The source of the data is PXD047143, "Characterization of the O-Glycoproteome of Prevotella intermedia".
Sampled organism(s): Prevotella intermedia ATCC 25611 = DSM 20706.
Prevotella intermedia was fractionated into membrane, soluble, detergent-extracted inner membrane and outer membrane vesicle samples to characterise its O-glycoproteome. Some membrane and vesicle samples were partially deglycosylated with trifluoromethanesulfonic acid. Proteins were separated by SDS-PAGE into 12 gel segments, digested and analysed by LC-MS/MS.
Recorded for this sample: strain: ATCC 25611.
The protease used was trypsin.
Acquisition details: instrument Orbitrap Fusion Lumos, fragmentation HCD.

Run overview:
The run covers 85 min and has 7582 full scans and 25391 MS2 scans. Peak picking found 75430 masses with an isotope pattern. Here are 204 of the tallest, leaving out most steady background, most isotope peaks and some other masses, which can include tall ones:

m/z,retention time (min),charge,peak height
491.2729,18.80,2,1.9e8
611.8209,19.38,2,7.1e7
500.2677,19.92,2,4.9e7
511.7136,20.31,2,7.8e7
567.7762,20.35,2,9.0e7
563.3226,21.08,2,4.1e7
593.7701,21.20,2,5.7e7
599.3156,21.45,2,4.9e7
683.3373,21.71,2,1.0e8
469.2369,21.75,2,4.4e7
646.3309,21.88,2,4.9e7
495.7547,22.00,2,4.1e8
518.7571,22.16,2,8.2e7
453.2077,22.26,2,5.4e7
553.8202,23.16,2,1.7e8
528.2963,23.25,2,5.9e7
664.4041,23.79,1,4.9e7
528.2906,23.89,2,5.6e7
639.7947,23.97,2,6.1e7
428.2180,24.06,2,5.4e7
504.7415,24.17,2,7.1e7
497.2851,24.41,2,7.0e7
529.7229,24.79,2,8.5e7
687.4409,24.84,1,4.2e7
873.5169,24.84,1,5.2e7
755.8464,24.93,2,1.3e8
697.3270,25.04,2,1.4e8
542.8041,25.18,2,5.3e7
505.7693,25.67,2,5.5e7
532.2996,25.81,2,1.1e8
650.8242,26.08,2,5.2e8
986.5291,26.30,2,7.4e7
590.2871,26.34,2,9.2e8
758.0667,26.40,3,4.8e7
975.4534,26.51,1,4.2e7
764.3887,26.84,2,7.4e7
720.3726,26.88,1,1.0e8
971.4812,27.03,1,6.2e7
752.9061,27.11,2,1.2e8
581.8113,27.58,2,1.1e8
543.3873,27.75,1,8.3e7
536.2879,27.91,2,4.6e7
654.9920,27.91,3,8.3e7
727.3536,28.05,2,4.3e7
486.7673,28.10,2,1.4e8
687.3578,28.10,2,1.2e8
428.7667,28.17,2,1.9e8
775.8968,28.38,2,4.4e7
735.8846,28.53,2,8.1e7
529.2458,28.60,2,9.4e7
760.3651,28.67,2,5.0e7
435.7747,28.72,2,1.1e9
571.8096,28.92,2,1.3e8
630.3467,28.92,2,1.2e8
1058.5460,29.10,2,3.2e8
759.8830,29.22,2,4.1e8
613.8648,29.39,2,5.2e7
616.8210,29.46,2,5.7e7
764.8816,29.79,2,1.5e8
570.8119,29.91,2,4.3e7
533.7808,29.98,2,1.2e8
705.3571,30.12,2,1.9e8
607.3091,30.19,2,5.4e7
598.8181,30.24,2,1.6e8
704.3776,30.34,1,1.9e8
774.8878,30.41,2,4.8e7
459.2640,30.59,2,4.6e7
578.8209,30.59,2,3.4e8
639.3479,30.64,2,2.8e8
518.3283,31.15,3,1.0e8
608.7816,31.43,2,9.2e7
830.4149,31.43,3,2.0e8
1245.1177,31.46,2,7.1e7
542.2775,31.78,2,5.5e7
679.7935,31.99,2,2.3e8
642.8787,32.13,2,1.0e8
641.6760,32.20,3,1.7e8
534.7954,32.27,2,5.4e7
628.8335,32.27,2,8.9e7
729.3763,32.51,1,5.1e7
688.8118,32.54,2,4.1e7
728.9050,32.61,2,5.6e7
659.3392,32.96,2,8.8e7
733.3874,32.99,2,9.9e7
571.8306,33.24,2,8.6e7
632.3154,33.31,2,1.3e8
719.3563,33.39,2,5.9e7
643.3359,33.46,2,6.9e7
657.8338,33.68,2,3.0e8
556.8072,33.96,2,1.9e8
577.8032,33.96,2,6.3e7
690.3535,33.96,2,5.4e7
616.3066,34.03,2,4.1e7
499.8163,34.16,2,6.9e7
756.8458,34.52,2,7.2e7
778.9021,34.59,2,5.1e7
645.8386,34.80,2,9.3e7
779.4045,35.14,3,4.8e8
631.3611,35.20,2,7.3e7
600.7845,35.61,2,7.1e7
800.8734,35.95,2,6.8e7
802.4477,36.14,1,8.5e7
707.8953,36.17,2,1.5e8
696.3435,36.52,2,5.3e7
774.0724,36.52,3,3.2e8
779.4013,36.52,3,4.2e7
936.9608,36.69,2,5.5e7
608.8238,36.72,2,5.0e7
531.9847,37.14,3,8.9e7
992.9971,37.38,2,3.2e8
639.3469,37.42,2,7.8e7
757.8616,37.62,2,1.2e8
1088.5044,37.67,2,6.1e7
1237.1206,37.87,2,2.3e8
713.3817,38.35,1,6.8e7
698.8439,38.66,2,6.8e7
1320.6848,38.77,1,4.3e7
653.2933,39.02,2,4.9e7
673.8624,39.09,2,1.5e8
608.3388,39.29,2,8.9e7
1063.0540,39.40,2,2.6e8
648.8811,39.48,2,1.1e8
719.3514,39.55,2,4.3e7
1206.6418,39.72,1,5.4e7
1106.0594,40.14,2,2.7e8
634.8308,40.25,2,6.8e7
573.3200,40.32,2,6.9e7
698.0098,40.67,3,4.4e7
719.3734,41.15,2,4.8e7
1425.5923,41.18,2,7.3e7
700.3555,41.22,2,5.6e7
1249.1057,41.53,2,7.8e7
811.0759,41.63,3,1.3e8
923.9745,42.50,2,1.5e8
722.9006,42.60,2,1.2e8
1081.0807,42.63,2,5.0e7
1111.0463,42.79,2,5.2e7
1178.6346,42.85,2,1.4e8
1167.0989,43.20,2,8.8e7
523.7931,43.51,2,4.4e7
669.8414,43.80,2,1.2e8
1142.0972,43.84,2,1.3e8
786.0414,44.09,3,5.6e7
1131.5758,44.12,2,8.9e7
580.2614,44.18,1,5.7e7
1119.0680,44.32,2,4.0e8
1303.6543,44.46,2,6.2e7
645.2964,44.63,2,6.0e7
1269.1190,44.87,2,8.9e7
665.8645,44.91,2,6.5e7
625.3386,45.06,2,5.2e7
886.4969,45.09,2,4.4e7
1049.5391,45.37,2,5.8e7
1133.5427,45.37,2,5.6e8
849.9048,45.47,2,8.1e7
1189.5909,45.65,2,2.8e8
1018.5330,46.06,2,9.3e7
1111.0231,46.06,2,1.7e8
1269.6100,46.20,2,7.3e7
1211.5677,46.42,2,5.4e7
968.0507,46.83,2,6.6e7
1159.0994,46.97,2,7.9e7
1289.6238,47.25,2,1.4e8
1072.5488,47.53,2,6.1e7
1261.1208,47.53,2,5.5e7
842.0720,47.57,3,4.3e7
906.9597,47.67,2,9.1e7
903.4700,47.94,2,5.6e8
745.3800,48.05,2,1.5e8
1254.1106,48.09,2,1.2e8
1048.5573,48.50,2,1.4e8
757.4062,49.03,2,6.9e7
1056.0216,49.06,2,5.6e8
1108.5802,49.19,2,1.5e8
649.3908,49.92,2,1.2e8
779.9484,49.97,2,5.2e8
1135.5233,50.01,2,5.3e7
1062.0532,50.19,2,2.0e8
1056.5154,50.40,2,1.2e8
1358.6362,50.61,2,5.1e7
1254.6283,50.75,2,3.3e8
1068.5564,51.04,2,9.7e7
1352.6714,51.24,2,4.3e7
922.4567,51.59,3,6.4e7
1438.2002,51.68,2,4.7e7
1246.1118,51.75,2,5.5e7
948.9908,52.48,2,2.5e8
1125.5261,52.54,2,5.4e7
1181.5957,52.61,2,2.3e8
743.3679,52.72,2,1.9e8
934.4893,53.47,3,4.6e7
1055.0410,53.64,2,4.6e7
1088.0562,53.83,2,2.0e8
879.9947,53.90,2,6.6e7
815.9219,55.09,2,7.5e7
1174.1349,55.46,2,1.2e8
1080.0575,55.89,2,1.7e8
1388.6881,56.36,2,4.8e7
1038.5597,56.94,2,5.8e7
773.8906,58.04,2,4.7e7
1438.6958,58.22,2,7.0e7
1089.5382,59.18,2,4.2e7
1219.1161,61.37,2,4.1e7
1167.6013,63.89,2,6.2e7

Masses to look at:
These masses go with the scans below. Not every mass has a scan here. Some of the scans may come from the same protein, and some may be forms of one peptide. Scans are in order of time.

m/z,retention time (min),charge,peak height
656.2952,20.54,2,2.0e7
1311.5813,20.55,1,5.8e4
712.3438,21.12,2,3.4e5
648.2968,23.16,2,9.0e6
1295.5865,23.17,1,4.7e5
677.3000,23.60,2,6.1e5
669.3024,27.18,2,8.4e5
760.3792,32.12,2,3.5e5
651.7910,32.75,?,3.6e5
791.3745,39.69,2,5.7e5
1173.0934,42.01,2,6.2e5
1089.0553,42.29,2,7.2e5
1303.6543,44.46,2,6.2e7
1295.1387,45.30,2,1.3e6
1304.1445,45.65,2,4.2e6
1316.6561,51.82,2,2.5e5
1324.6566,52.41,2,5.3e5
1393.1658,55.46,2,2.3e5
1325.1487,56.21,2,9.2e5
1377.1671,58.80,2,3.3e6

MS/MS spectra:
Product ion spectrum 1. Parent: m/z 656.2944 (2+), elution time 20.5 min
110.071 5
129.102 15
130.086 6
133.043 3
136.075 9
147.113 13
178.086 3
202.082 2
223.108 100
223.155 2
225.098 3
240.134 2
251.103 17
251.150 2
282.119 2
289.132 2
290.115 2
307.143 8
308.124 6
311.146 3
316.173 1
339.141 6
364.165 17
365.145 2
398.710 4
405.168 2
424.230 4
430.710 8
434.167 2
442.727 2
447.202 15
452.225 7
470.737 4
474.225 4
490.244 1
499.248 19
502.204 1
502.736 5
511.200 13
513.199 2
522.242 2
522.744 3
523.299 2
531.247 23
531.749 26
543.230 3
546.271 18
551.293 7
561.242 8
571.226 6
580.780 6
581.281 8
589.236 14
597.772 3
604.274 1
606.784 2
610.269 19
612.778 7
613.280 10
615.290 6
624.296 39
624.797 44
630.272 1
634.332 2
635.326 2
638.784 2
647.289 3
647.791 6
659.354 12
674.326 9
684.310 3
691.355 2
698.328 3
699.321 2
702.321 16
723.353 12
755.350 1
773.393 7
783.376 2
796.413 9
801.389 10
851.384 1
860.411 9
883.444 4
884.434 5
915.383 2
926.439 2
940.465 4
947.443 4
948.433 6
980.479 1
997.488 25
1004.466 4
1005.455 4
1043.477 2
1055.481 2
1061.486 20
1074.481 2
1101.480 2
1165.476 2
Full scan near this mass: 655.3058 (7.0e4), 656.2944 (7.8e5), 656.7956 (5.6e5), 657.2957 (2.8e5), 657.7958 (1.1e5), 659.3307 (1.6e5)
First choice: SYGGSHIVM(ox)GC(cam)K - high, 99%
Labelled peaks: 223.108: a2+, 624.797: prec-CH4SO++ isotope, 624.296: prec-CH4SO++, 531.749: y10++ isotope, 997.488: y10-CH4SO+, 531.247: y10++, 1061.486: y10+, 610.269: y5+, 499.248: y10-CH4SO++, 546.271: y5-CH4SO+, 251.103: b2+, 364.165: y3+, 702.321: b7+, 447.202: y4-CH4SO+, 129.102: y1-H2O+, 589.236: b6+, 147.113: y1+, 511.200: y4+, 723.353: y6+, 659.354: y6-CH4SO+, 801.389: b8+, 613.280: y11++ isotope, 674.326: a7+, 136.075: Imm-Y, 860.411: y7+, 796.413: y7-CH4SO+, 561.242: a6+, 307.143: y2+, 430.710: y7++, 581.281: y11-CH4SO++ isotope, 612.778: y11++, 773.393: a8+, 571.226: b6-H2O+, 948.433: b9+, 130.086: y1-NH3+, 580.780: y11-CH4SO++, 308.124: b3+, 339.141: int GGSH, 502.736: y9++, 110.071: Imm-H, 1005.455: b10+, 940.465: y9-CH4SO+, 398.710: y7-CH4SO++, 1004.466: y9+, 947.443: y8+, 474.225: y8++, 883.444: y8-CH4SO+, 470.737: y9-CH4SO++, 647.289: prec-H2O++, 133.043: Imm-C(cam), 522.744: y10-H2O++ isotope, 684.310: b7-H2O+, 225.098: int SH, 290.115: b3-H2O+, 522.242: y10-H2O++, 223.155: int HI-CO, 1165.476: b11+, 1043.477: y10-H2O+, 251.150: int HI, 282.119: int GSH, 1101.480: b11-CH4SO+, 365.145: b4+, 434.167: b5-H2O+, 289.132: y2-H2O+, 783.376: b8-H2O+, 202.082: int GGS

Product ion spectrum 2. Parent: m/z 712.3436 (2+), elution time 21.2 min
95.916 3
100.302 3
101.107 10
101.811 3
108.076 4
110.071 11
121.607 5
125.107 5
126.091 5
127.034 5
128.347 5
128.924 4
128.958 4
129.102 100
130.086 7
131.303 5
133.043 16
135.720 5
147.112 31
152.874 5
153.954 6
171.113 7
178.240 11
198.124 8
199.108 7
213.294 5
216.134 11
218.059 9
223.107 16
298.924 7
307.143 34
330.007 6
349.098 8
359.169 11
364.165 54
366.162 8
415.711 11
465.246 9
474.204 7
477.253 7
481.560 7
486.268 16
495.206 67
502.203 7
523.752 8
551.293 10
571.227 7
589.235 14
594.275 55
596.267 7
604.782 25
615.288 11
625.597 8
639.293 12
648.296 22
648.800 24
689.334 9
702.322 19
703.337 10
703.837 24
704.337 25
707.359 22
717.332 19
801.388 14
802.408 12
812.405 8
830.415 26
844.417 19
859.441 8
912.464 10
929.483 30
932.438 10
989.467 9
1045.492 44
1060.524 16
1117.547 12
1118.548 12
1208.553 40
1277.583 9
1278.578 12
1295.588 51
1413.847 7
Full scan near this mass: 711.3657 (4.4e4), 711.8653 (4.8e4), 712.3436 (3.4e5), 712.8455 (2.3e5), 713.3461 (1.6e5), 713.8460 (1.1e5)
Compared with scan 1, the neutral mass is about 112.10 Da heavier. The peaks in common include scan 1's y1+, y2+ and y3+. Moved by the same mass: scan 1's b9+ to 1060.524 (b10+ here), b10+ to 1117.547 (b11+ here), b11+ to 1277.583 (b12+ here).
First choice: KSYGGSHIVMGC(cam)K - high, 99%
Labelled peaks: 129.102: y1-H2O+, 495.206: y4+, 594.275: y5+, 364.165: y3+, 1295.588: y12+, 1045.492: y10+, 1208.553: y11+, 307.143: y2+, 147.112: y1+, 929.483: b9+, 830.415: b8+, 704.337: prec-NH3++ isotope, 604.782: y11++, 648.800: y12++ isotope, 703.837: prec-NH3++, 707.359: y6+, 648.296: y12++, 717.332: b7+, 844.417: y7+, 1060.524: b10+, 133.043: Imm-C(cam), 1278.578: b12+ isotope, 639.293: b12++, 1118.548: b11+ isotope, 1117.547: b11+, 216.134: b2+, 415.711: b8++, 359.169: b7++, 110.071: Imm-H, 101.107: a1+, 703.337: prec-H2O++, 912.464: b9-NH3+, 1277.583: b12+, 218.059: int GC(cam), 465.246: b9++, 689.334: a7+, 198.124: b2-H2O+, 349.098: int MGC(cam), 812.405: b8-H2O+, 130.086: y1-NH3+, 596.267: y11-NH3++, 199.108: b2-NH3+

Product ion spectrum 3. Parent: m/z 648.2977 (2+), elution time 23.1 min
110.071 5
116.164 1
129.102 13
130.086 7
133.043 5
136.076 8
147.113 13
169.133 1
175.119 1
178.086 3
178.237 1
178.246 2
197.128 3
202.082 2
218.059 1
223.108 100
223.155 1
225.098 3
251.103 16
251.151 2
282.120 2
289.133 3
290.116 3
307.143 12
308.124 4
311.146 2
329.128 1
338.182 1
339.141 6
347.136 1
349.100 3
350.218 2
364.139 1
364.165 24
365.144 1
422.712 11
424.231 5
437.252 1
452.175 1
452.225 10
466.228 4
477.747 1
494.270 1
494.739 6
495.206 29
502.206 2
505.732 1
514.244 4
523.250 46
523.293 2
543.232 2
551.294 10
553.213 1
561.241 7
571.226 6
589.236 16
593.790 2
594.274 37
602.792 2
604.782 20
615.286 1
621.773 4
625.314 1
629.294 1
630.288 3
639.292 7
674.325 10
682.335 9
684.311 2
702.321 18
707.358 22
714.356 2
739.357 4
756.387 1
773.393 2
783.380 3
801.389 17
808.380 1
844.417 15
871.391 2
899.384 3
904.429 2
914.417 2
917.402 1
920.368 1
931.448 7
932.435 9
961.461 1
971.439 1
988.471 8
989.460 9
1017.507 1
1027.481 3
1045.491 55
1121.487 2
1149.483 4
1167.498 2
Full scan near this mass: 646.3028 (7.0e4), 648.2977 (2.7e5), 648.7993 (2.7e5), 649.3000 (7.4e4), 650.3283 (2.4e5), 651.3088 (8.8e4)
Against scan 1, this peptide measures about 15.99 Da lighter. Recurring here: scan 1's b3+, b4+, b6+, b7+, b8+, y1+, y2+ and y3+. Moved by the same mass: that scan's b9+ to 932.435, b10+ to 989.460, b11+ to 1149.483, y4+ to 495.206, y5+ to 594.274.
First choice: SYGGSHIVMGC(cam)K - high, 99%
Labelled peaks: 223.108: a2+, 1045.491: y10+, 523.250: y10++, 594.274: y5+, 495.206: y4+, 364.165: y3+, 707.358: y6+, 604.782: y11++, 702.321: b7+, 801.389: b8+, 251.103: b2+, 589.236: b6+, 844.417: y7+, 147.113: y1+, 129.102: y1-H2O+, 307.143: y2+, 422.712: y7++, 674.325: a7+, 932.435: b9+, 989.460: b10+, 136.076: Imm-Y, 988.471: y9+, 639.292: prec-H2O++, 561.241: a6+, 130.086: y1-NH3+, 931.448: y8+, 339.141: int GGSH, 494.739: y9++, 571.226: b6-H2O+, 133.043: Imm-C(cam), 110.071: Imm-H, 308.124: b3+, 1149.483: b11+, 466.228: y8++, 514.244: y10-H2O++, 349.100: int MGC(cam), 289.133: y2-H2O+, 783.380: b8-H2O+, 1027.481: y10-H2O+, 225.098: int SH, 290.116: b3-H2O+, 282.120: int GSH, 251.151: int HI, 684.311: b7-H2O+, 773.393: a8+, 914.417: b9-H2O+, 202.082: int GGS, 350.218: int HIV, 1121.487: a11+, 904.429: a9+, 223.155: int HI-CO, 437.252: int SHIV, 971.439: b10-H2O+, 961.461: a10+, 218.059: int GC(cam), 338.182: int SHI, 365.144: b4+, 452.175: b5+, 347.136: b4-H2O+

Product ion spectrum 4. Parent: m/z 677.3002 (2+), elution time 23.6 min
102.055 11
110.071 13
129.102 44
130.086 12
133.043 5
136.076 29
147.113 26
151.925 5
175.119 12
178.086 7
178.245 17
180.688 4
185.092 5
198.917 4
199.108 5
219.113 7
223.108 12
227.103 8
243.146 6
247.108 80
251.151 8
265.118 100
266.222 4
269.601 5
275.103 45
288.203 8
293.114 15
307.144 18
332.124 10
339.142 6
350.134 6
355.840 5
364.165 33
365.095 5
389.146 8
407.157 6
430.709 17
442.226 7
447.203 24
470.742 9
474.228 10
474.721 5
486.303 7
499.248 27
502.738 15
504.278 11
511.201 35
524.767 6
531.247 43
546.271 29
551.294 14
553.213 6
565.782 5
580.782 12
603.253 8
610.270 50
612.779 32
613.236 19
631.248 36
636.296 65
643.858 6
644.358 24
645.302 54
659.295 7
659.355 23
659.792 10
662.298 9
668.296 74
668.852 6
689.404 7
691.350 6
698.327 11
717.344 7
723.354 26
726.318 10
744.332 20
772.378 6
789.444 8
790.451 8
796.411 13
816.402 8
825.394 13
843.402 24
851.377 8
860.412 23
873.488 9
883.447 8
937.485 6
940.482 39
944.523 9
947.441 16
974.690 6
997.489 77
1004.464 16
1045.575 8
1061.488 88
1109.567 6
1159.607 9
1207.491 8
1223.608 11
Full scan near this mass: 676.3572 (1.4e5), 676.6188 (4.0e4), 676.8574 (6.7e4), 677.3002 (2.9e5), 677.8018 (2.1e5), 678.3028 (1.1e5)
Compared with scan 1, the neutral mass is about 42.01 Da heavier. Recurring here: scan 1's y7++, y8+, y8++, y9+, y9++, y10+, y10++ and y11++. Moved by the same mass: that scan's b2+ to 293.114, b3+ to 350.134, b4+ to 407.157, b6+ to 631.248, b7+ to 744.332.
First choice: (ac)-SYGGSHIVM(ox)GC(cam)K - fairly high, 85%
Labelled peaks: 265.118: a2+, 1061.488: y10+, 997.489: y10-CH4SO+, 668.296: prec-H2O++, 645.302: prec-CH4SO++, 610.270: y5+, 275.103: b2-H2O+, 129.102: y1-H2O+, 531.247: y10++, 631.248: b6+, 511.201: y4+, 364.165: y3+, 612.779: y11++, 546.271: y5-CH4SO+, 136.076: Imm-Y, 499.248: y10-CH4SO++, 723.354: y6+, 147.113: y1+, 447.203: y4-CH4SO+, 843.402: b8+, 860.412: y7+, 659.355: y6-CH4SO+, 744.332: b7+, 613.236: b6-H2O+, 307.144: y2+, 430.709: y7++, 947.441: y8+, 1004.464: y9+, 293.114: b2+, 502.738: y9++, 110.071: Imm-H, 825.394: b8-H2O+, 796.411: y7-CH4SO+, 130.086: y1-NH3+, 580.782: y11-CH4SO++, 102.055: a1+, 332.124: b3-H2O+, 726.318: b7-H2O+, 474.228: y8++, 603.253: a6+, 389.146: b4-H2O+, 251.151: int HI, 883.447: y8-CH4SO+, 1207.491: b11+, 442.226: y8-CH4SO++, 350.134: b3+, 339.142: int GGSH, 407.157: b4+, 133.043: Imm-C(cam), 365.095: int M(ox)GC(cam)

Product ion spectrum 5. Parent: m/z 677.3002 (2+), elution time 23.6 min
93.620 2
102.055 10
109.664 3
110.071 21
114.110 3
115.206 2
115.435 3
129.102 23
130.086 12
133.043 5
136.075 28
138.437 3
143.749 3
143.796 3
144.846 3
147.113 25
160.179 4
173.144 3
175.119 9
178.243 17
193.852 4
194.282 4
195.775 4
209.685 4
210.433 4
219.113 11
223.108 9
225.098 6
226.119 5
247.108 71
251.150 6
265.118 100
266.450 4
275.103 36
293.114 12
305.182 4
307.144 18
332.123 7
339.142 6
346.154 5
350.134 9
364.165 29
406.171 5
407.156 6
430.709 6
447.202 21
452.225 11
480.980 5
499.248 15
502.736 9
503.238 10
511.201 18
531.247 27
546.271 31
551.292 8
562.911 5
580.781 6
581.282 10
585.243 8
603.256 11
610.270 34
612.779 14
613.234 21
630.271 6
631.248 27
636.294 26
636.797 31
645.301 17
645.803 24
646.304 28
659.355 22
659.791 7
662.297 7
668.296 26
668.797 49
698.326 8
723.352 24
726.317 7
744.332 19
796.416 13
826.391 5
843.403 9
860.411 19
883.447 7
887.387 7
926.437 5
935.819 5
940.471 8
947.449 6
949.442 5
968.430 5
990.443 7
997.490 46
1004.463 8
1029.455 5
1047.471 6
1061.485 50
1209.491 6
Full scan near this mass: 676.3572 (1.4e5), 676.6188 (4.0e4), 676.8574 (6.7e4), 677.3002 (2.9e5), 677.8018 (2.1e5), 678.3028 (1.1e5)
Same precursor as scan 4 and at about the same time. Recurring here: scan 4's y7+, y7++, y8+, y9+, y9++, y10+, y10++ and y11++.
First choice: (ac)-SYGGSHIVM(ox)GC(cam)K - fairly high, 90%
Labelled peaks: 265.118: a2+, 1061.485: y10+, 997.490: y10-CH4SO+, 275.103: b2-H2O+, 610.270: y5+, 546.271: y5-CH4SO+, 364.165: y3+, 646.304: prec-CH4SO++ 2nd isotope, 136.075: Imm-Y, 631.248: b6+, 531.247: y10++, 668.296: prec-H2O++, 147.113: y1+, 723.352: y6+, 645.803: prec-CH4SO++ isotope, 129.102: y1-H2O+, 659.355: y6-CH4SO+, 447.202: y4-CH4SO+, 613.234: b6-H2O+, 110.071: Imm-H, 744.332: b7+, 860.411: y7+, 511.201: y4+, 307.144: y2+, 645.301: prec-CH4SO++, 499.248: y10-CH4SO++, 612.779: y11++, 796.416: y7-CH4SO+, 130.086: y1-NH3+, 293.114: b2+, 603.256: a6+, 503.238: y9++ isotope, 102.055: a1+, 843.403: b8+, 350.134: b3+, 502.736: y9++, 940.471: y9-CH4SO+, 1004.463: y9+, 332.123: b3-H2O+, 990.443: b9+, 726.317: b7-H2O+, 883.447: y8-CH4SO+, 407.156: b4+, 339.142: int GGSH, 430.709: y7++, 947.449: y8+, 580.781: y11-CH4SO++, 251.150: int HI, 225.098: int SH, 1029.455: b10-H2O+, 926.437: b9-CH4SO+, 346.154: y3-H2O+, 133.043: Imm-C(cam)

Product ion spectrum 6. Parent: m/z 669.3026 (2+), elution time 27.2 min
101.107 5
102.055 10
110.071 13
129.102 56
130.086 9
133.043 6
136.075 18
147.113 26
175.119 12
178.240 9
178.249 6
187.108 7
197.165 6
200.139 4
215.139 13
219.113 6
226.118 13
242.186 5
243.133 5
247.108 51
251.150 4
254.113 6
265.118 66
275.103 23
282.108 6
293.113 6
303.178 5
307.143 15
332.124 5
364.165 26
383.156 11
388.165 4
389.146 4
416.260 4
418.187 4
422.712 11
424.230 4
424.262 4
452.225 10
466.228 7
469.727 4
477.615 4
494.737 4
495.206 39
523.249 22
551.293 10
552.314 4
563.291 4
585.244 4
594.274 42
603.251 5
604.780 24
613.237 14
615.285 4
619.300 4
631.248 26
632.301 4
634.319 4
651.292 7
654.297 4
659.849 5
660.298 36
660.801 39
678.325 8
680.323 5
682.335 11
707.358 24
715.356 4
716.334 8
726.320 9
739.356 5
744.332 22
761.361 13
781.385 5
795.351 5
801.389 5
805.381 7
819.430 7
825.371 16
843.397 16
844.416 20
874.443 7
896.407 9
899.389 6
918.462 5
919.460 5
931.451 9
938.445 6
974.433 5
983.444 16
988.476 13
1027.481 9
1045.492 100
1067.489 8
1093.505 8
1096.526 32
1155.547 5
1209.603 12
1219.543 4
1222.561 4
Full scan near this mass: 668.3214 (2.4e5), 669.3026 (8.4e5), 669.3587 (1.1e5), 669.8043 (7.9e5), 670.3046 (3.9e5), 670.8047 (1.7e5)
Compared with scan 4, this peptide measures about 16.00 Da lighter. Shared peaks include scan 4's b2+, b6+, b7+, b8+, y1+, y2+ and y3+. Moved by the same mass, divided by the ion's charge: scan 4's y4+ to 495.206, y5+ to 594.274, y6+ to 707.358, y7+ to 844.416, y7++ to 422.712.
First choice: (ac)-SYGGSHIVMGC(cam)K - medium, 80%
Labelled peaks: 1045.492: y10+, 265.118: a2+, 129.102: y1-H2O+, 594.274: y5+, 495.206: y4+, 660.801: prec-H2O++ isotope, 660.298: prec-H2O++, 631.248: b6+, 364.165: y3+, 147.113: y1+, 707.358: y6+, 604.780: y11++, 275.103: b2-H2O+, 523.249: y10++, 744.332: b7+, 844.416: y7+, 136.075: Imm-Y, 843.397: b8+, 307.143: y2+, 613.237: b6-H2O+, 988.476: y9+, 110.071: Imm-H, 422.712: y7++, 102.055: a1+, 1027.481: y10-H2O+, 130.086: y1-NH3+, 931.451: y8+, 726.320: b7-H2O+, 716.334: a7+, 466.228: y8++, 293.113: b2+, 133.043: Imm-C(cam), 603.251: a6+, 974.433: b9+, 101.107: Imm-K, 332.124: b3-H2O+, 389.146: b4-H2O+, 494.737: y9++, 251.150: int HI

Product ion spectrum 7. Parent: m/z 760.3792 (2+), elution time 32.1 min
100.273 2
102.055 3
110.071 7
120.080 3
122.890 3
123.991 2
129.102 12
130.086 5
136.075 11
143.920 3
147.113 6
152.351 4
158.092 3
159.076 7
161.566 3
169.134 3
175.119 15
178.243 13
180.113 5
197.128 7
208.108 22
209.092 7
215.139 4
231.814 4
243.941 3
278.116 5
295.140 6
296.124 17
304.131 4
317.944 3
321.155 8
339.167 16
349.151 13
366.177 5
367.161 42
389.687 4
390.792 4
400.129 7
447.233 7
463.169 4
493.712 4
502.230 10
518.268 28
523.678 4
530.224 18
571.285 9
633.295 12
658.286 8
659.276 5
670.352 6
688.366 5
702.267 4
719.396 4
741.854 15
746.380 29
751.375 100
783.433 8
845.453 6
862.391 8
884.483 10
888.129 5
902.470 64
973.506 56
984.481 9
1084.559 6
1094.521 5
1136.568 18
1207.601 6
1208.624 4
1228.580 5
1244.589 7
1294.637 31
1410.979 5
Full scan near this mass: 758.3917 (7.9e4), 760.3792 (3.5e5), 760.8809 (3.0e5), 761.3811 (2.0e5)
First choice: QPSAYAGVLDANASR - high, 99%
Labelled peaks: 751.375: prec-H2O++, 902.470: y9+, 973.506: y10+, 367.161: b4-NH3+, 1294.637: y13+, 746.380: y7+, 518.268: y5+, 208.108: b2-H2O+, 530.224: b5-NH3+, 1136.568: y11+, 296.124: b3-NH3+, 175.119: y1+, 633.295: y6+, 136.075: Imm-Y, 984.481: b10-H2O+, 658.286: b7-NH3+, 159.076: int SA, 209.092: b2-NH3+, 447.233: y4+, 1207.601: y12+, 845.453: y8+, 295.140: b3-H2O+, 366.177: b4-H2O+, 158.092: y1-NH3+

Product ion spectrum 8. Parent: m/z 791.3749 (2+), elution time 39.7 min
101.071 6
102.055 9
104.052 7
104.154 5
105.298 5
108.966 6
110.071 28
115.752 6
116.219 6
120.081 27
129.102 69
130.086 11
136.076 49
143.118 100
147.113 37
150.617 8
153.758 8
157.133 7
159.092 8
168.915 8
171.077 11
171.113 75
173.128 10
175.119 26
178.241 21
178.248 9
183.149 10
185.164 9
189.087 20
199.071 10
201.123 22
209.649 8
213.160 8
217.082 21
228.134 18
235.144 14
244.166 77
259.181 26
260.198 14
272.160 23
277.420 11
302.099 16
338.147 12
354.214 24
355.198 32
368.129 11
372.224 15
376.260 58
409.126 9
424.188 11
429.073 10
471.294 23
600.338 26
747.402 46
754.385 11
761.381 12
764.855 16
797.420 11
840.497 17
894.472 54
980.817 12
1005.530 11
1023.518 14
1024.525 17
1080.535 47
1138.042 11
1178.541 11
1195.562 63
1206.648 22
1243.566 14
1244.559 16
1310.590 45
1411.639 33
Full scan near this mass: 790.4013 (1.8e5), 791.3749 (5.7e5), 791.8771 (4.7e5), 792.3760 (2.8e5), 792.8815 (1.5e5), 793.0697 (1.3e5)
First choice: AVTDN(deam)GEFFEVQPK - high, 99%
Labelled peaks: 143.118: a2+, 244.166: y2+, 171.113: b2+, 129.102: y1-H2O+, 1195.562: y10+, 894.472: y7+, 1080.535: y9+, 747.402: y6+, 1310.590: y11+, 147.113: y1+, 1411.639: y12+, 355.198: y3-NH3+, 120.081: Imm-F, 600.338: y5+, 354.214: y3-H2O+, 471.294: y4+, 272.160: b3+, 201.123: int VT, 217.082: int TD, 189.087: int TD-CO, 228.134: int VQ, 1024.525: y8+ isotope, 302.099: int N(deam)GE, 372.224: y3+, 1023.518: y8+, 130.086: y1-NH3+, 424.188: int EFF, 1178.541: y10-NH3+, 173.128: int VT-CO, 199.071: int TD-H2O, 102.055: Imm-E, 101.071: Imm-Q

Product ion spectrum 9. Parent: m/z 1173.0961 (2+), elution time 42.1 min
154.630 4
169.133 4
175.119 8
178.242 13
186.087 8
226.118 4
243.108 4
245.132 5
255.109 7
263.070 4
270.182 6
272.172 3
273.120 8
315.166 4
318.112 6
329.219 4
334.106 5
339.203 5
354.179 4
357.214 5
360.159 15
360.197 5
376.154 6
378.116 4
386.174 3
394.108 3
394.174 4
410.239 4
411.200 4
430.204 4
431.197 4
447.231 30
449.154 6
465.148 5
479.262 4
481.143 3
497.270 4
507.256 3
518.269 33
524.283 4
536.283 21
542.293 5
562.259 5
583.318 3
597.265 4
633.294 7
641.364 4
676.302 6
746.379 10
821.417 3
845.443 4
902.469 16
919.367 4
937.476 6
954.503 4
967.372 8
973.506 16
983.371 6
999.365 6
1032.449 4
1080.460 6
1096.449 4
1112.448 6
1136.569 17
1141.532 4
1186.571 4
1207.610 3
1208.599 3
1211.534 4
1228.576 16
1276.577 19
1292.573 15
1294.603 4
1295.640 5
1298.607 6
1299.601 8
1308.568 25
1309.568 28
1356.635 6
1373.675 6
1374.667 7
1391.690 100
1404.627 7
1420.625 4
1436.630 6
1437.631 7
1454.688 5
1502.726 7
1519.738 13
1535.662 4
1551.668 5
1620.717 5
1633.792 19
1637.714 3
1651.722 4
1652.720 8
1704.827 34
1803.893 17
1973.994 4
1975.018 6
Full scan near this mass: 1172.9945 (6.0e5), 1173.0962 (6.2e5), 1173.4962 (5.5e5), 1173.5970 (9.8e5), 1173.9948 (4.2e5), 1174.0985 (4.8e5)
Against scan 7, the neutral mass is about 825.43 Da heavier. Recurring here: scan 7's y5+, y6+, y7+, y8+, y9+, y10+, y11+ and y12+.
First choice: GQSVGIVANQPSAYAGVLDANASR - high, 99%
Labelled peaks: 1391.690: y14+, 1704.827: y17+, 518.269: y5+, 447.231: y4+, 1633.792: y16+, 1136.569: y11+, 1803.893: y18+, 973.506: y10+, 902.469: y9+, 1519.738: y15+, 746.379: y7+, 273.120: b3+, 175.119: y1+, 186.087: b2+, 1502.726: y15-NH3+, 633.294: y6+, 255.109: b3-H2O+, 1374.667: y14-NH3+, 270.182: int VGI, 1373.675: y14-H2O+, 937.476: b10-NH3+, 542.293: b6+, 357.214: int SVGI, 524.283: b6-H2O+, 1973.994: y20+, 845.443: y8+, 354.179: b4-H2O+, 430.204: y4-NH3+, 641.364: b7+, 411.200: b5-H2O+, 954.503: b10+, 226.118: int QP, 243.108: int NQ, 315.166: int QSV, 1207.610: y12+

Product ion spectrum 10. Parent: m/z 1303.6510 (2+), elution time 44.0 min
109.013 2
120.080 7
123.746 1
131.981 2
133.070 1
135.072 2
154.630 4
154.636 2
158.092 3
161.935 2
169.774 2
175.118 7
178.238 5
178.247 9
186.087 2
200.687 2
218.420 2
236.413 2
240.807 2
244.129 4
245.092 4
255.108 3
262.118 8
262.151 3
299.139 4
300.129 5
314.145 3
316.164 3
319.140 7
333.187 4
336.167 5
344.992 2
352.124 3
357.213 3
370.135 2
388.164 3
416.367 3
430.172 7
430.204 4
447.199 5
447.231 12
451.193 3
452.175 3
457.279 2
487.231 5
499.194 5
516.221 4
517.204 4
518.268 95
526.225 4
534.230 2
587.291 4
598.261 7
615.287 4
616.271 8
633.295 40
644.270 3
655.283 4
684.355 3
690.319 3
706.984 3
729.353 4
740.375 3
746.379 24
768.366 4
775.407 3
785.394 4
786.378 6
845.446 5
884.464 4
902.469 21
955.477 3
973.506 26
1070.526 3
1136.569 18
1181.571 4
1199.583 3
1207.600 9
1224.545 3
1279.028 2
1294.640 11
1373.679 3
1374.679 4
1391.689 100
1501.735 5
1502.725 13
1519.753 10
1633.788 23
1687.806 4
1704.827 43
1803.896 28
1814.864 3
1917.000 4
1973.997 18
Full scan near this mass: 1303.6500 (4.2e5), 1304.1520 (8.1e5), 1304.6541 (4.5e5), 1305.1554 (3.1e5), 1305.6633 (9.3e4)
Relative to scan 9, the neutral mass is about 261.11 Da heavier. Recurring here: scan 9's y5+, y7+, y8+, y11+, y12+, y14+, y15+ and y18+. Shifted by that mass: that scan's b2+ to 447.199 (b4+ here), b3+ to 534.230 (b5+ here), b7+ to 902.469 (b9+ here).
First choice: FNGQSVGIVANQPSAYAGVLDANASR - high, 99%
Labelled peaks: 1391.689: y14+, 518.268: y5+, 1704.827: b17+, 633.295: b6+, 1803.896: y18+, 973.506: b10+, 746.379: y7+, 1633.788: b16+, 902.469: b9+, 1973.997: b20+, 1136.569: y11+, 1502.725: y15-NH3+, 447.231: y4+, 1294.640: y13+, 1519.753: y15+, 1207.600: y12+, 616.271: b6-NH3+, 262.118: b2+, 175.118: y1+, 430.172: b4-NH3+, 120.080: Imm-F, 319.140: b3+, 786.378: b8-NH3+, 845.446: y8+, 300.129: int NGQ, 447.199: b4+, 1501.735: y15-H2O+, 333.187: y3+, 516.221: b5-H2O+, 884.464: b9-H2O+, 785.394: b8-H2O+, 1374.679: y14-H2O+ isotope, 615.287: b6-H2O+, 1687.806: b17-NH3+, 244.129: int SVG, 1917.000: y19+, 245.092: b2-NH3+, 430.204: y4-NH3+, 729.353: y7-NH3+, 517.204: b5-NH3+, 262.151: y2+, 1373.679: y14-H2O+, 690.319: b7+, 357.213: int SVGI, 1070.526: b11-NH3+, 316.164: y3-NH3+, 158.092: y1-NH3+, 314.145: int ANQ, 534.230: b5+, 186.087: int GQ

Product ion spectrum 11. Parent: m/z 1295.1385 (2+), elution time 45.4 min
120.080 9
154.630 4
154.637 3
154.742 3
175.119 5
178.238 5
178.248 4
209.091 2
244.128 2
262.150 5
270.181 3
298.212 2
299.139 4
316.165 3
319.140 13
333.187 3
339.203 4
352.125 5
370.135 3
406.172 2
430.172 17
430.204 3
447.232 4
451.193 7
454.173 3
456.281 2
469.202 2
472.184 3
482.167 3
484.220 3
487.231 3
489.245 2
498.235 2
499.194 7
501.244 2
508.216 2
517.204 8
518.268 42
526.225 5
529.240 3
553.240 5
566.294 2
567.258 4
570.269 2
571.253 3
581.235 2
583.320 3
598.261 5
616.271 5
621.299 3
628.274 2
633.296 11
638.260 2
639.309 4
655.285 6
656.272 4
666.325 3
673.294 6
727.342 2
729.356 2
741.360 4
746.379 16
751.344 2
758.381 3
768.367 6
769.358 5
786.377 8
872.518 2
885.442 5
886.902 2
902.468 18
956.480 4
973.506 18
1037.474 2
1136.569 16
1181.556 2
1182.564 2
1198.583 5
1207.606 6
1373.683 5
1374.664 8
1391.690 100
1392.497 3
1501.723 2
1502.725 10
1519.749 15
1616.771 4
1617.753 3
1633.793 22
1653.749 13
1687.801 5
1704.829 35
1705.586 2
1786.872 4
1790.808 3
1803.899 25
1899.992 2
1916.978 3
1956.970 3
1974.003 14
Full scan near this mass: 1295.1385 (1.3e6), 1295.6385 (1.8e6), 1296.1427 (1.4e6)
Relative to scan 10, the neutral mass is about 17.03 Da lighter. Shared peaks include that scan's y5+, y7+, y11+, y12+, y14+, y15+, y18+ and y19+. Shifted by that mass: scan 10's b4+ to 430.172, b5+ to 517.204, b6+ to 616.271, b7+ to 673.294, b9+ to 885.442.
First choice: FNGQ(-nh3)SVGIVANQPSAYAGVLDANASR - low, 60% / FN(-nh3)GQSVGIVANQPSAYAGVLDANASR - very low, 10%
Labelled peaks under the best match: 1391.690: y14+, 518.268: y5+, 1704.829: y17+, 1803.899: y18+, 1633.793: y16+, 902.468: y9+, 973.506: y10+, 430.172: b4+, 746.379: y7+, 1136.569: y11+, 1519.749: y15+, 1974.003: y20+, 319.140: b3+, 633.296: y6+, 1502.725: y15-NH3+, 120.080: Imm-F, 517.204: b5+, 1374.664: y14-NH3+, 786.377: b8+, 499.194: b5-H2O+, 1207.606: y12+, 768.367: b8-H2O+, 673.294: b7+, 655.285: b7-H2O+, 616.271: b6+, 1198.583: b12+, 1687.801: b17+, 262.150: y2+, 175.119: y1+, 598.261: b6-H2O+, 1373.683: y14-H2O+, 769.358: b8-NH3+, 885.442: b9+, 639.309: y13-NH3++, 1786.872: y18-NH3+, 956.480: b10+, 1616.771: b16+, 447.232: y4+, 656.272: b7-NH3+, 430.204: y4-NH3+, 270.181: int VGI, 370.135: int NGQ(-nh3)S, 1916.978: y19+, 758.381: a8+, 1956.970: b20+, 333.187: y3+, 316.165: y3-NH3+, 244.128: int SVG, 729.356: y7-NH3+, 1182.564: b12-NH3+ isotope, 501.244: y5-NH3+, 1181.556: b12-NH3+

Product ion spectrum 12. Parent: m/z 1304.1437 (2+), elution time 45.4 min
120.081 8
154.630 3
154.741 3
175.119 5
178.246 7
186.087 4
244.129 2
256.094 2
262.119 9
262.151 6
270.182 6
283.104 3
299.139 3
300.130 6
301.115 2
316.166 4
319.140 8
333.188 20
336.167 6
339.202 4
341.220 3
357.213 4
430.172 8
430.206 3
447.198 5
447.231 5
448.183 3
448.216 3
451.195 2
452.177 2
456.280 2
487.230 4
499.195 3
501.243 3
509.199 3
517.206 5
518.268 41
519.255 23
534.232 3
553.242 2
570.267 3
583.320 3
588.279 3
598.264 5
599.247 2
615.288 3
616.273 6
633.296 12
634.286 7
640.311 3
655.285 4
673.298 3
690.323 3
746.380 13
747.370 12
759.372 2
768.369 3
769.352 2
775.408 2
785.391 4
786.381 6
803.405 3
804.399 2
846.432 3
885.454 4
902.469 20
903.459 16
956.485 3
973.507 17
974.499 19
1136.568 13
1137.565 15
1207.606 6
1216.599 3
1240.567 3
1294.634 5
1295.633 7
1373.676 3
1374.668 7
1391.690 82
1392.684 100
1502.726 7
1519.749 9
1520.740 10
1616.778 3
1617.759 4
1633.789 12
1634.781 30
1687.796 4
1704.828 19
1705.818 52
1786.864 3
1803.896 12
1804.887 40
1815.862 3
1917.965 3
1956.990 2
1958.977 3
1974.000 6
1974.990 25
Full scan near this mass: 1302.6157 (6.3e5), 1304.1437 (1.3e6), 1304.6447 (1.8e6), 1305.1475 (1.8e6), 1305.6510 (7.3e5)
First choice: FNGQSVGIVAN(deam)QPSAYAGVLDANASR - very low, 25% / FNGQ(deam)SVGIVANQPSAYAGVLDANASR - very low, 10% / FNGQSVGIVANQ(deam)PSAYAGVLDANASR - very low, 5%
Labelled peaks under the best match: 1392.684: y14+ isotope, 1391.690: y14+, 1705.818: b17+, 518.268: y5+, 1804.887: y18+, 1634.781: b16+, 1974.990: b20+, 333.188: y3+, 902.469: b9+, 973.507: b10+, 1137.565: y11+ isotope, 746.380: y7+, 1136.568: y11+, 633.296: b6+, 1520.740: y15+ isotope, 262.119: b2+, 1519.749: y15+, 319.140: b3+, 120.081: Imm-F, 430.172: b4-NH3+, 1374.668: y14-NH3+, 1295.633: prec-NH3++, 1502.726: y15-NH3+, 616.273: b6-NH3+, 270.182: int VGI, 300.130: int NGQ, 786.381: b8-NH3+, 1207.606: y12+, 262.151: y2+, 175.119: y1+, 447.198: b4+, 1294.634: y13+, 447.231: y4+, 517.206: b5-NH3+, 1617.759: b16-NH3+, 1687.796: b17-H2O+, 885.454: b9-NH3+, 357.213: int SVGI, 785.391: b8-H2O+, 186.087: int GQ, 1786.864: y18-H2O+, 1373.676: y14-H2O+, 341.220: int GIVA, 534.232: b5+, 615.288: b6-H2O+, 803.405: b8+, 501.243: y5-NH3+, 673.298: b7-NH3+, 430.206: y4-NH3+, 1616.778: b16-H2O+, 956.485: b10-NH3+, 1216.599: b12+, 1917.965: y19+, 690.323: b7+, 775.408: a8+, 244.129: int SVG, 1956.990: b20-H2O+, 301.115: int DAN

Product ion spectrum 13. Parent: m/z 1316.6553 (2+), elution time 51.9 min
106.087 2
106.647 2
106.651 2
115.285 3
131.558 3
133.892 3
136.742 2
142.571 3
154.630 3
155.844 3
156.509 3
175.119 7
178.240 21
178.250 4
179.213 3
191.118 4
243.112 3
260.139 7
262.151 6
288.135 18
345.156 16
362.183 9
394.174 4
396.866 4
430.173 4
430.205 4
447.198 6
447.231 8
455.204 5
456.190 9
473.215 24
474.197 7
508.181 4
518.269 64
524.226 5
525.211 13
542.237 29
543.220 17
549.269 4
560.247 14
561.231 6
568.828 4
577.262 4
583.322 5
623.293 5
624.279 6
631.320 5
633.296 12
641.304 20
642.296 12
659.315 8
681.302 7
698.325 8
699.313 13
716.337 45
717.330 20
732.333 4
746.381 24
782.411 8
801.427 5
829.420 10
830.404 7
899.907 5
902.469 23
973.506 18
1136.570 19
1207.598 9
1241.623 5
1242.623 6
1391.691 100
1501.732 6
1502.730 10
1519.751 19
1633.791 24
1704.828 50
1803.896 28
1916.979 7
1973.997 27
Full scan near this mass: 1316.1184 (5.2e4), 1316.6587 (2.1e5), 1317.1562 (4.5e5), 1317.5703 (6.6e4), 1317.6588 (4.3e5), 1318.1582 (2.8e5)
Against scan 10, this peptide measures about 26.01 Da heavier. The peaks in common include that scan's y5+, y7+, y11+, y12+, y14+, y15+, y18+ and y19+. Shifted by that mass: that scan's b2+ to 288.135, b3+ to 345.156, b4+ to 473.215, b5+ to 560.247, b6+ to 659.315.
First choice: (+26)-FNGQSVGIVANQPSAYAGVLDANASR - medium, 80%
Labelled peaks: 1391.691: y14+, 518.269: y5+, 1704.828: y17+, 716.337: b7+, 542.237: b5-H2O+, 1803.896: y18+, 1973.997: y20+, 473.215: b4+, 1633.791: y16+, 746.381: y7+, 902.469: y9+, 641.304: b6-H2O+, 1136.570: y11+, 1519.751: y15+, 973.506: y10+, 288.135: b2+, 543.220: b5-NH3+, 345.156: b3+, 560.247: b5+, 699.313: b7-NH3+, 633.296: y6+, 829.420: b8+, 1502.730: y15-NH3+, 456.190: b4-NH3+, 1207.598: y12+, 698.325: b7-H2O+, 659.315: b6+, 447.231: y4+, 260.139: a2+, 1916.979: y19+, 175.119: y1+, 262.151: y2+, 1242.623: b12+ isotope, 1501.732: y15-H2O+, 631.320: a6+, 1241.623: b12+, 455.204: b4-H2O+, 801.427: a8+, 430.205: y4-NH3+

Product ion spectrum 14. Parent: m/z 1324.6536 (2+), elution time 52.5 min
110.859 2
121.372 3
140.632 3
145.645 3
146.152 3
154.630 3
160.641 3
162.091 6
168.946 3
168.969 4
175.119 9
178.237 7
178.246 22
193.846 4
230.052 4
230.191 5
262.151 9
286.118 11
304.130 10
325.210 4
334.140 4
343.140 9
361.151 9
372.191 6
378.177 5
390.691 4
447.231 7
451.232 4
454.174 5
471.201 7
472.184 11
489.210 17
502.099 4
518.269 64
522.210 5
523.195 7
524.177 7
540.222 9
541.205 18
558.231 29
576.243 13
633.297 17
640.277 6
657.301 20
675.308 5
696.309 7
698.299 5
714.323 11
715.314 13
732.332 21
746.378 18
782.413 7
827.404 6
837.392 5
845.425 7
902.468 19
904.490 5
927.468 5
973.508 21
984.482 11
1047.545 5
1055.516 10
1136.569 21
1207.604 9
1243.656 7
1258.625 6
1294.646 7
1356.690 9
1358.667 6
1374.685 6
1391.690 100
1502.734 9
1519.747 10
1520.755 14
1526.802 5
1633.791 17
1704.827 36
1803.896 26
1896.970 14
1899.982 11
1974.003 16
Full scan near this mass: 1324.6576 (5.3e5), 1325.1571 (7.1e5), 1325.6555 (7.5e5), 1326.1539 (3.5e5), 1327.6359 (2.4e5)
Compared with scan 10, the neutral mass is about 42.01 Da heavier. Recurring here: that scan's y4+, y5+, y7+, y11+, y12+, y13+, y14+ and y15+. Moved by the same mass: scan 10's b2+ to 304.130, b3+ to 361.151, b4+ to 489.210, b5+ to 576.243, b6+ to 675.308.
First choice: (ac)-FNGQSVGIVANQPSAYAGVLDANASR - low, 55%
Labelled peaks: 1391.690: y14+, 518.269: y5+, 1704.827: y17+, 558.231: b5-H2O+, 1136.569: y11+, 732.332: b7+, 973.508: y10+, 657.301: b6-H2O+, 902.468: y9+, 746.378: y7+, 489.210: b4+, 1633.791: y16+, 633.297: y6+, 1974.003: y20+, 1520.755: y15+ isotope, 576.243: b5+, 286.118: b2-H2O+, 714.323: b7-H2O+, 472.184: b4-NH3+, 1519.747: y15+, 304.130: b2+, 1207.604: y12+, 1502.734: y15-NH3+, 175.119: y1+, 361.151: b3+, 262.151: y2+, 343.140: b3-H2O+, 447.231: y4+, 471.201: b4-H2O+, 1294.646: y13+, 827.404: b8-H2O+, 162.091: a1+, 372.191: int GQSV, 675.308: b6+

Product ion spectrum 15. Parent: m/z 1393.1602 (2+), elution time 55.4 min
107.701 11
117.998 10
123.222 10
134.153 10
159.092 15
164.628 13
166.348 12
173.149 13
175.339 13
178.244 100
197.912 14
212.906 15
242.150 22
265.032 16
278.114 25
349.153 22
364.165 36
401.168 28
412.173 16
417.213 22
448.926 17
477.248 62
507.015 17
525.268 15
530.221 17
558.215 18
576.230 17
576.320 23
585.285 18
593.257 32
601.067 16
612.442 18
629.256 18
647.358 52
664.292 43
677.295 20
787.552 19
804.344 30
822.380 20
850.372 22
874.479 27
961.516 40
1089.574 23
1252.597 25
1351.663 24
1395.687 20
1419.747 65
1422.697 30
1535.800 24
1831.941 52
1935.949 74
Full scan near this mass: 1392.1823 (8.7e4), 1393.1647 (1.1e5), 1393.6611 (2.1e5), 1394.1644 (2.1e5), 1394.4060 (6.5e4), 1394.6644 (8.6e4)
First choice: SDLNYAWPSSEIAVM(diox)GASGAVAVLC(cam)GK - fairly high, 90%
Labelled peaks: 1935.949: y20+, 477.248: y4+, 647.358: y6+, 664.292: b6+, 961.516: y10+, 364.165: y3+, 593.257: b5+, 1422.697: y15+, 401.168: int PSSE, 874.479: y9+, 278.114: int NY, 1252.597: y13+, 1351.663: y14+, 1535.800: y16+, 1089.574: y12+, 576.320: y5+, 850.372: b7+, 242.150: int AVA, 349.153: int NYA, 822.380: a7+, 585.285: int PSSEIA, 576.230: b5-NH3+, 159.092: Imm-W

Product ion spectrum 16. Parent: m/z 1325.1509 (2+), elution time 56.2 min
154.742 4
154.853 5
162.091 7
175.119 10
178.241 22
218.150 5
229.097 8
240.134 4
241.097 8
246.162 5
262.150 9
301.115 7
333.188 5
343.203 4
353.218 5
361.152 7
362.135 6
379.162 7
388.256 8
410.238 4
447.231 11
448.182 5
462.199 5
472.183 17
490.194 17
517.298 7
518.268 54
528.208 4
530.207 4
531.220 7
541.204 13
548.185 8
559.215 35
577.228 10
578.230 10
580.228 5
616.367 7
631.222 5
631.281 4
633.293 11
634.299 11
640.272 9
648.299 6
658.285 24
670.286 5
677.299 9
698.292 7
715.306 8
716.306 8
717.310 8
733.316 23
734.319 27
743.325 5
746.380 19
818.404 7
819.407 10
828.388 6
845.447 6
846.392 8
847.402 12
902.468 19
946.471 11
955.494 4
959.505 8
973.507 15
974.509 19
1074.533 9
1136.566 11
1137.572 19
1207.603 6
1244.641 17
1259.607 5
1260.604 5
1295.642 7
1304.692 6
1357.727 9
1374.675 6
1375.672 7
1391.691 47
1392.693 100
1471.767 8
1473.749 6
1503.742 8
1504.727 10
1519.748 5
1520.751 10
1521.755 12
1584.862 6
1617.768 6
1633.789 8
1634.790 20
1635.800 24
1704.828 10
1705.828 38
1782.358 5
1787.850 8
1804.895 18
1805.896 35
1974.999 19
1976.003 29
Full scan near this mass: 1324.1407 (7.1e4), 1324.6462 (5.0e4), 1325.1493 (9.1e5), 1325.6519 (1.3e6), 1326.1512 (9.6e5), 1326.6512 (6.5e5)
Relative to scan 10, this peptide measures about 43.00 Da heavier. The peaks in common include that scan's y4+, y5+, y7+, y8+, y11+, y12+, y14+ and y15+.
First choice: (carb)-FNGQSVGIVANQPSAYAGVLDANASR - medium, 70%
Labelled peaks: 518.268: y5+, 1391.691: y14+, 902.468: y9+, 746.380: y7+, 974.509: y10+ isotope, 973.507: y10+, 633.293: y6+, 447.231: y4+, 1136.566: y11+, 175.119: y1+, 1704.828: y17+, 262.150: y2+, 1633.789: y16+, 716.306: b7-NH3+, 1787.850: b18-NH3+, 301.115: int DAN, 1375.672: y14-NH3+ isotope, 1207.603: y12+, 1374.675: y14-NH3+, 845.447: y8+, 333.188: y3+, 1519.748: y15+, 955.494: y10-H2O+

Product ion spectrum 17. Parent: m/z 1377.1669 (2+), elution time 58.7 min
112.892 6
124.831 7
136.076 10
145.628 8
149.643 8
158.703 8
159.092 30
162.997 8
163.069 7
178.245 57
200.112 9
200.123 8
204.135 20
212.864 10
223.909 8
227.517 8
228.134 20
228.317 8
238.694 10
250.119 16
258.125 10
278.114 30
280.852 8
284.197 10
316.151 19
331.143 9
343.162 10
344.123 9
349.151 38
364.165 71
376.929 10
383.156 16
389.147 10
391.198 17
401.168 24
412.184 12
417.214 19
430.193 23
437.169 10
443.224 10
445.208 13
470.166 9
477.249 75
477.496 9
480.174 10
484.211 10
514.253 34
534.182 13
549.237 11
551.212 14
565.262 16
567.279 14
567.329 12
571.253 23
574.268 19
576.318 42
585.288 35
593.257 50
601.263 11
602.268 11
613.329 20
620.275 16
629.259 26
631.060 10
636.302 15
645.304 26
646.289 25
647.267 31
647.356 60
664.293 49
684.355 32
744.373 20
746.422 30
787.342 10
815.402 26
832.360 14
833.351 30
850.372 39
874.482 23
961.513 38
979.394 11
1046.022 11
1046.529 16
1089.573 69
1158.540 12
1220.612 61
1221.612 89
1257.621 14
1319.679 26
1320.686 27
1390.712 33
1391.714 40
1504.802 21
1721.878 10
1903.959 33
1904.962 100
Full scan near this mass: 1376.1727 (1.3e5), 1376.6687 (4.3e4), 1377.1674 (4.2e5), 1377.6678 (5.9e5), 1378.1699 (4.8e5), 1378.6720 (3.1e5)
Against scan 15, this peptide measures about 31.99 Da lighter. The peaks in common include scan 15's b7+, y3+, y4+, y5+, y6+, y9+, y10+ and y12+. Shifted by that mass: that scan's y13+ to 1220.612, y14+ to 1319.679, y15+ to 1390.712, y20+ to 1903.959.
First choice: SDLNYAWPSSEIAVMGASGAVAVLC(cam)GK - high, 99%
Labelled peaks: 1221.612: y13+ isotope, 477.249: y4+, 364.165: y3+, 1089.573: y12+, 1220.612: y13+, 647.356: y6+, 593.257: b5+, 664.293: b6+, 576.318: y5+, 1391.714: y15+ isotope, 850.372: b7+, 349.151: int NYA, 961.513: y10+, 585.288: int PSSEIA, 514.253: int PSSEI, 1903.959: y20+, 1390.712: y15+, 647.267: b6-NH3+, 159.092: Imm-W, 746.422: y7+, 833.351: b7-NH3+, 278.114: int NY, 1320.686: y14+ isotope, 1319.679: y14+, 646.289: b6-H2O+, 401.168: int PSSE, 874.482: y9+, 430.193: b4+, 228.134: int LN, 204.135: y2+, 316.151: b3+, 391.198: int LNY, 250.119: int NY-CO, 565.262: a5+, 636.302: a6+, 832.360: b7-H2O+, 412.184: b4-H2O+, 284.197: int IAV, 136.076: Imm-Y, 258.125: int AW, 343.162: int DLN, 331.143: int LC(cam)G

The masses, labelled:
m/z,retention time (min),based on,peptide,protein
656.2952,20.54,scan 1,SYGGSHIVM(ox)GC(cam)K,Propionyl-CoA carboxylase beta chain (A0A2D3L4R1)
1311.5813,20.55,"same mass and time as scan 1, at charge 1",SYGGSHIVM(ox)GC(cam)K,Propionyl-CoA carboxylase beta chain (A0A2D3L4R1)
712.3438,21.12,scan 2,KSYGGSHIVMGC(cam)K,Propionyl-CoA carboxylase beta chain (A0A2D3L4R1)
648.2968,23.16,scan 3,SYGGSHIVMGC(cam)K,Propionyl-CoA carboxylase beta chain (A0A2D3L4R1)
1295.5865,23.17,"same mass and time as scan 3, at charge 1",SYGGSHIVMGC(cam)K,Propionyl-CoA carboxylase beta chain (A0A2D3L4R1)
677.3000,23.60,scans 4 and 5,(ac)-SYGGSHIVM(ox)GC(cam)K,Propionyl-CoA carboxylase beta chain (A0A2D3L4R1)
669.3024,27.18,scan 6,(ac)-SYGGSHIVMGC(cam)K (uncertain),"Propionyl-CoA carboxylase beta chain (A0A2D3L4R1), if the peptide is right"
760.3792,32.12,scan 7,QPSAYAGVLDANASR,Propionyl-CoA carboxylase beta chain (A0A2D3L4R1)
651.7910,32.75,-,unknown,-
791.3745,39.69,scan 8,AVTDN(deam)GEFFEVQPK,Propionyl-CoA carboxylase beta chain (A0A2D3L4R1)
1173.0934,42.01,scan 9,GQSVGIVANQPSAYAGVLDANASR,Propionyl-CoA carboxylase beta chain (A0A2D3L4R1)
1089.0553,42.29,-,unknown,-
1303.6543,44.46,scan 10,FNGQSVGIVANQPSAYAGVLDANASR,Propionyl-CoA carboxylase beta chain (A0A2D3L4R1)
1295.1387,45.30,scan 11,FNGQ(-nh3)SVGIVANQPSAYAGVLDANASR (uncertain),"Propionyl-CoA carboxylase beta chain (A0A2D3L4R1), if the peptide is right"
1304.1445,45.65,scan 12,FNGQSVGIVAN(deam)QPSAYAGVLDANASR (only a guess),"Propionyl-CoA carboxylase beta chain (A0A2D3L4R1), if the peptide is right"
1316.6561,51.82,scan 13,(+26)-FNGQSVGIVANQPSAYAGVLDANASR (uncertain),"Propionyl-CoA carboxylase beta chain (A0A2D3L4R1), if the peptide is right"
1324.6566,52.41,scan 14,(ac)-FNGQSVGIVANQPSAYAGVLDANASR (uncertain),"Propionyl-CoA carboxylase beta chain (A0A2D3L4R1), if the peptide is right"
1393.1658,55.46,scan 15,SDLNYAWPSSEIAVM(diox)GASGAVAVLC(cam)GK,Propionyl-CoA carboxylase beta chain (A0A2D3L4R1)
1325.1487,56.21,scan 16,(carb)-FNGQSVGIVANQPSAYAGVLDANASR (uncertain),"Propionyl-CoA carboxylase beta chain (A0A2D3L4R1), if the peptide is right"
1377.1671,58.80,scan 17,SDLNYAWPSSEIAVMGASGAVAVLC(cam)GK,Propionyl-CoA carboxylase beta chain (A0A2D3L4R1)

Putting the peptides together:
- Scans 1, 2, 3, 4, 5, 7, 8, 9, 10, 15 and 17: 7 peptides of Propionyl-CoA carboxylase beta chain (CTM62_01615, A0A2D3L4R1). These scans cover residues 292-305, 317-342, 403-415 and 419-445 of its 521 residues. Scans 6, 11, 12, 13, 14 and 16 may belong here too.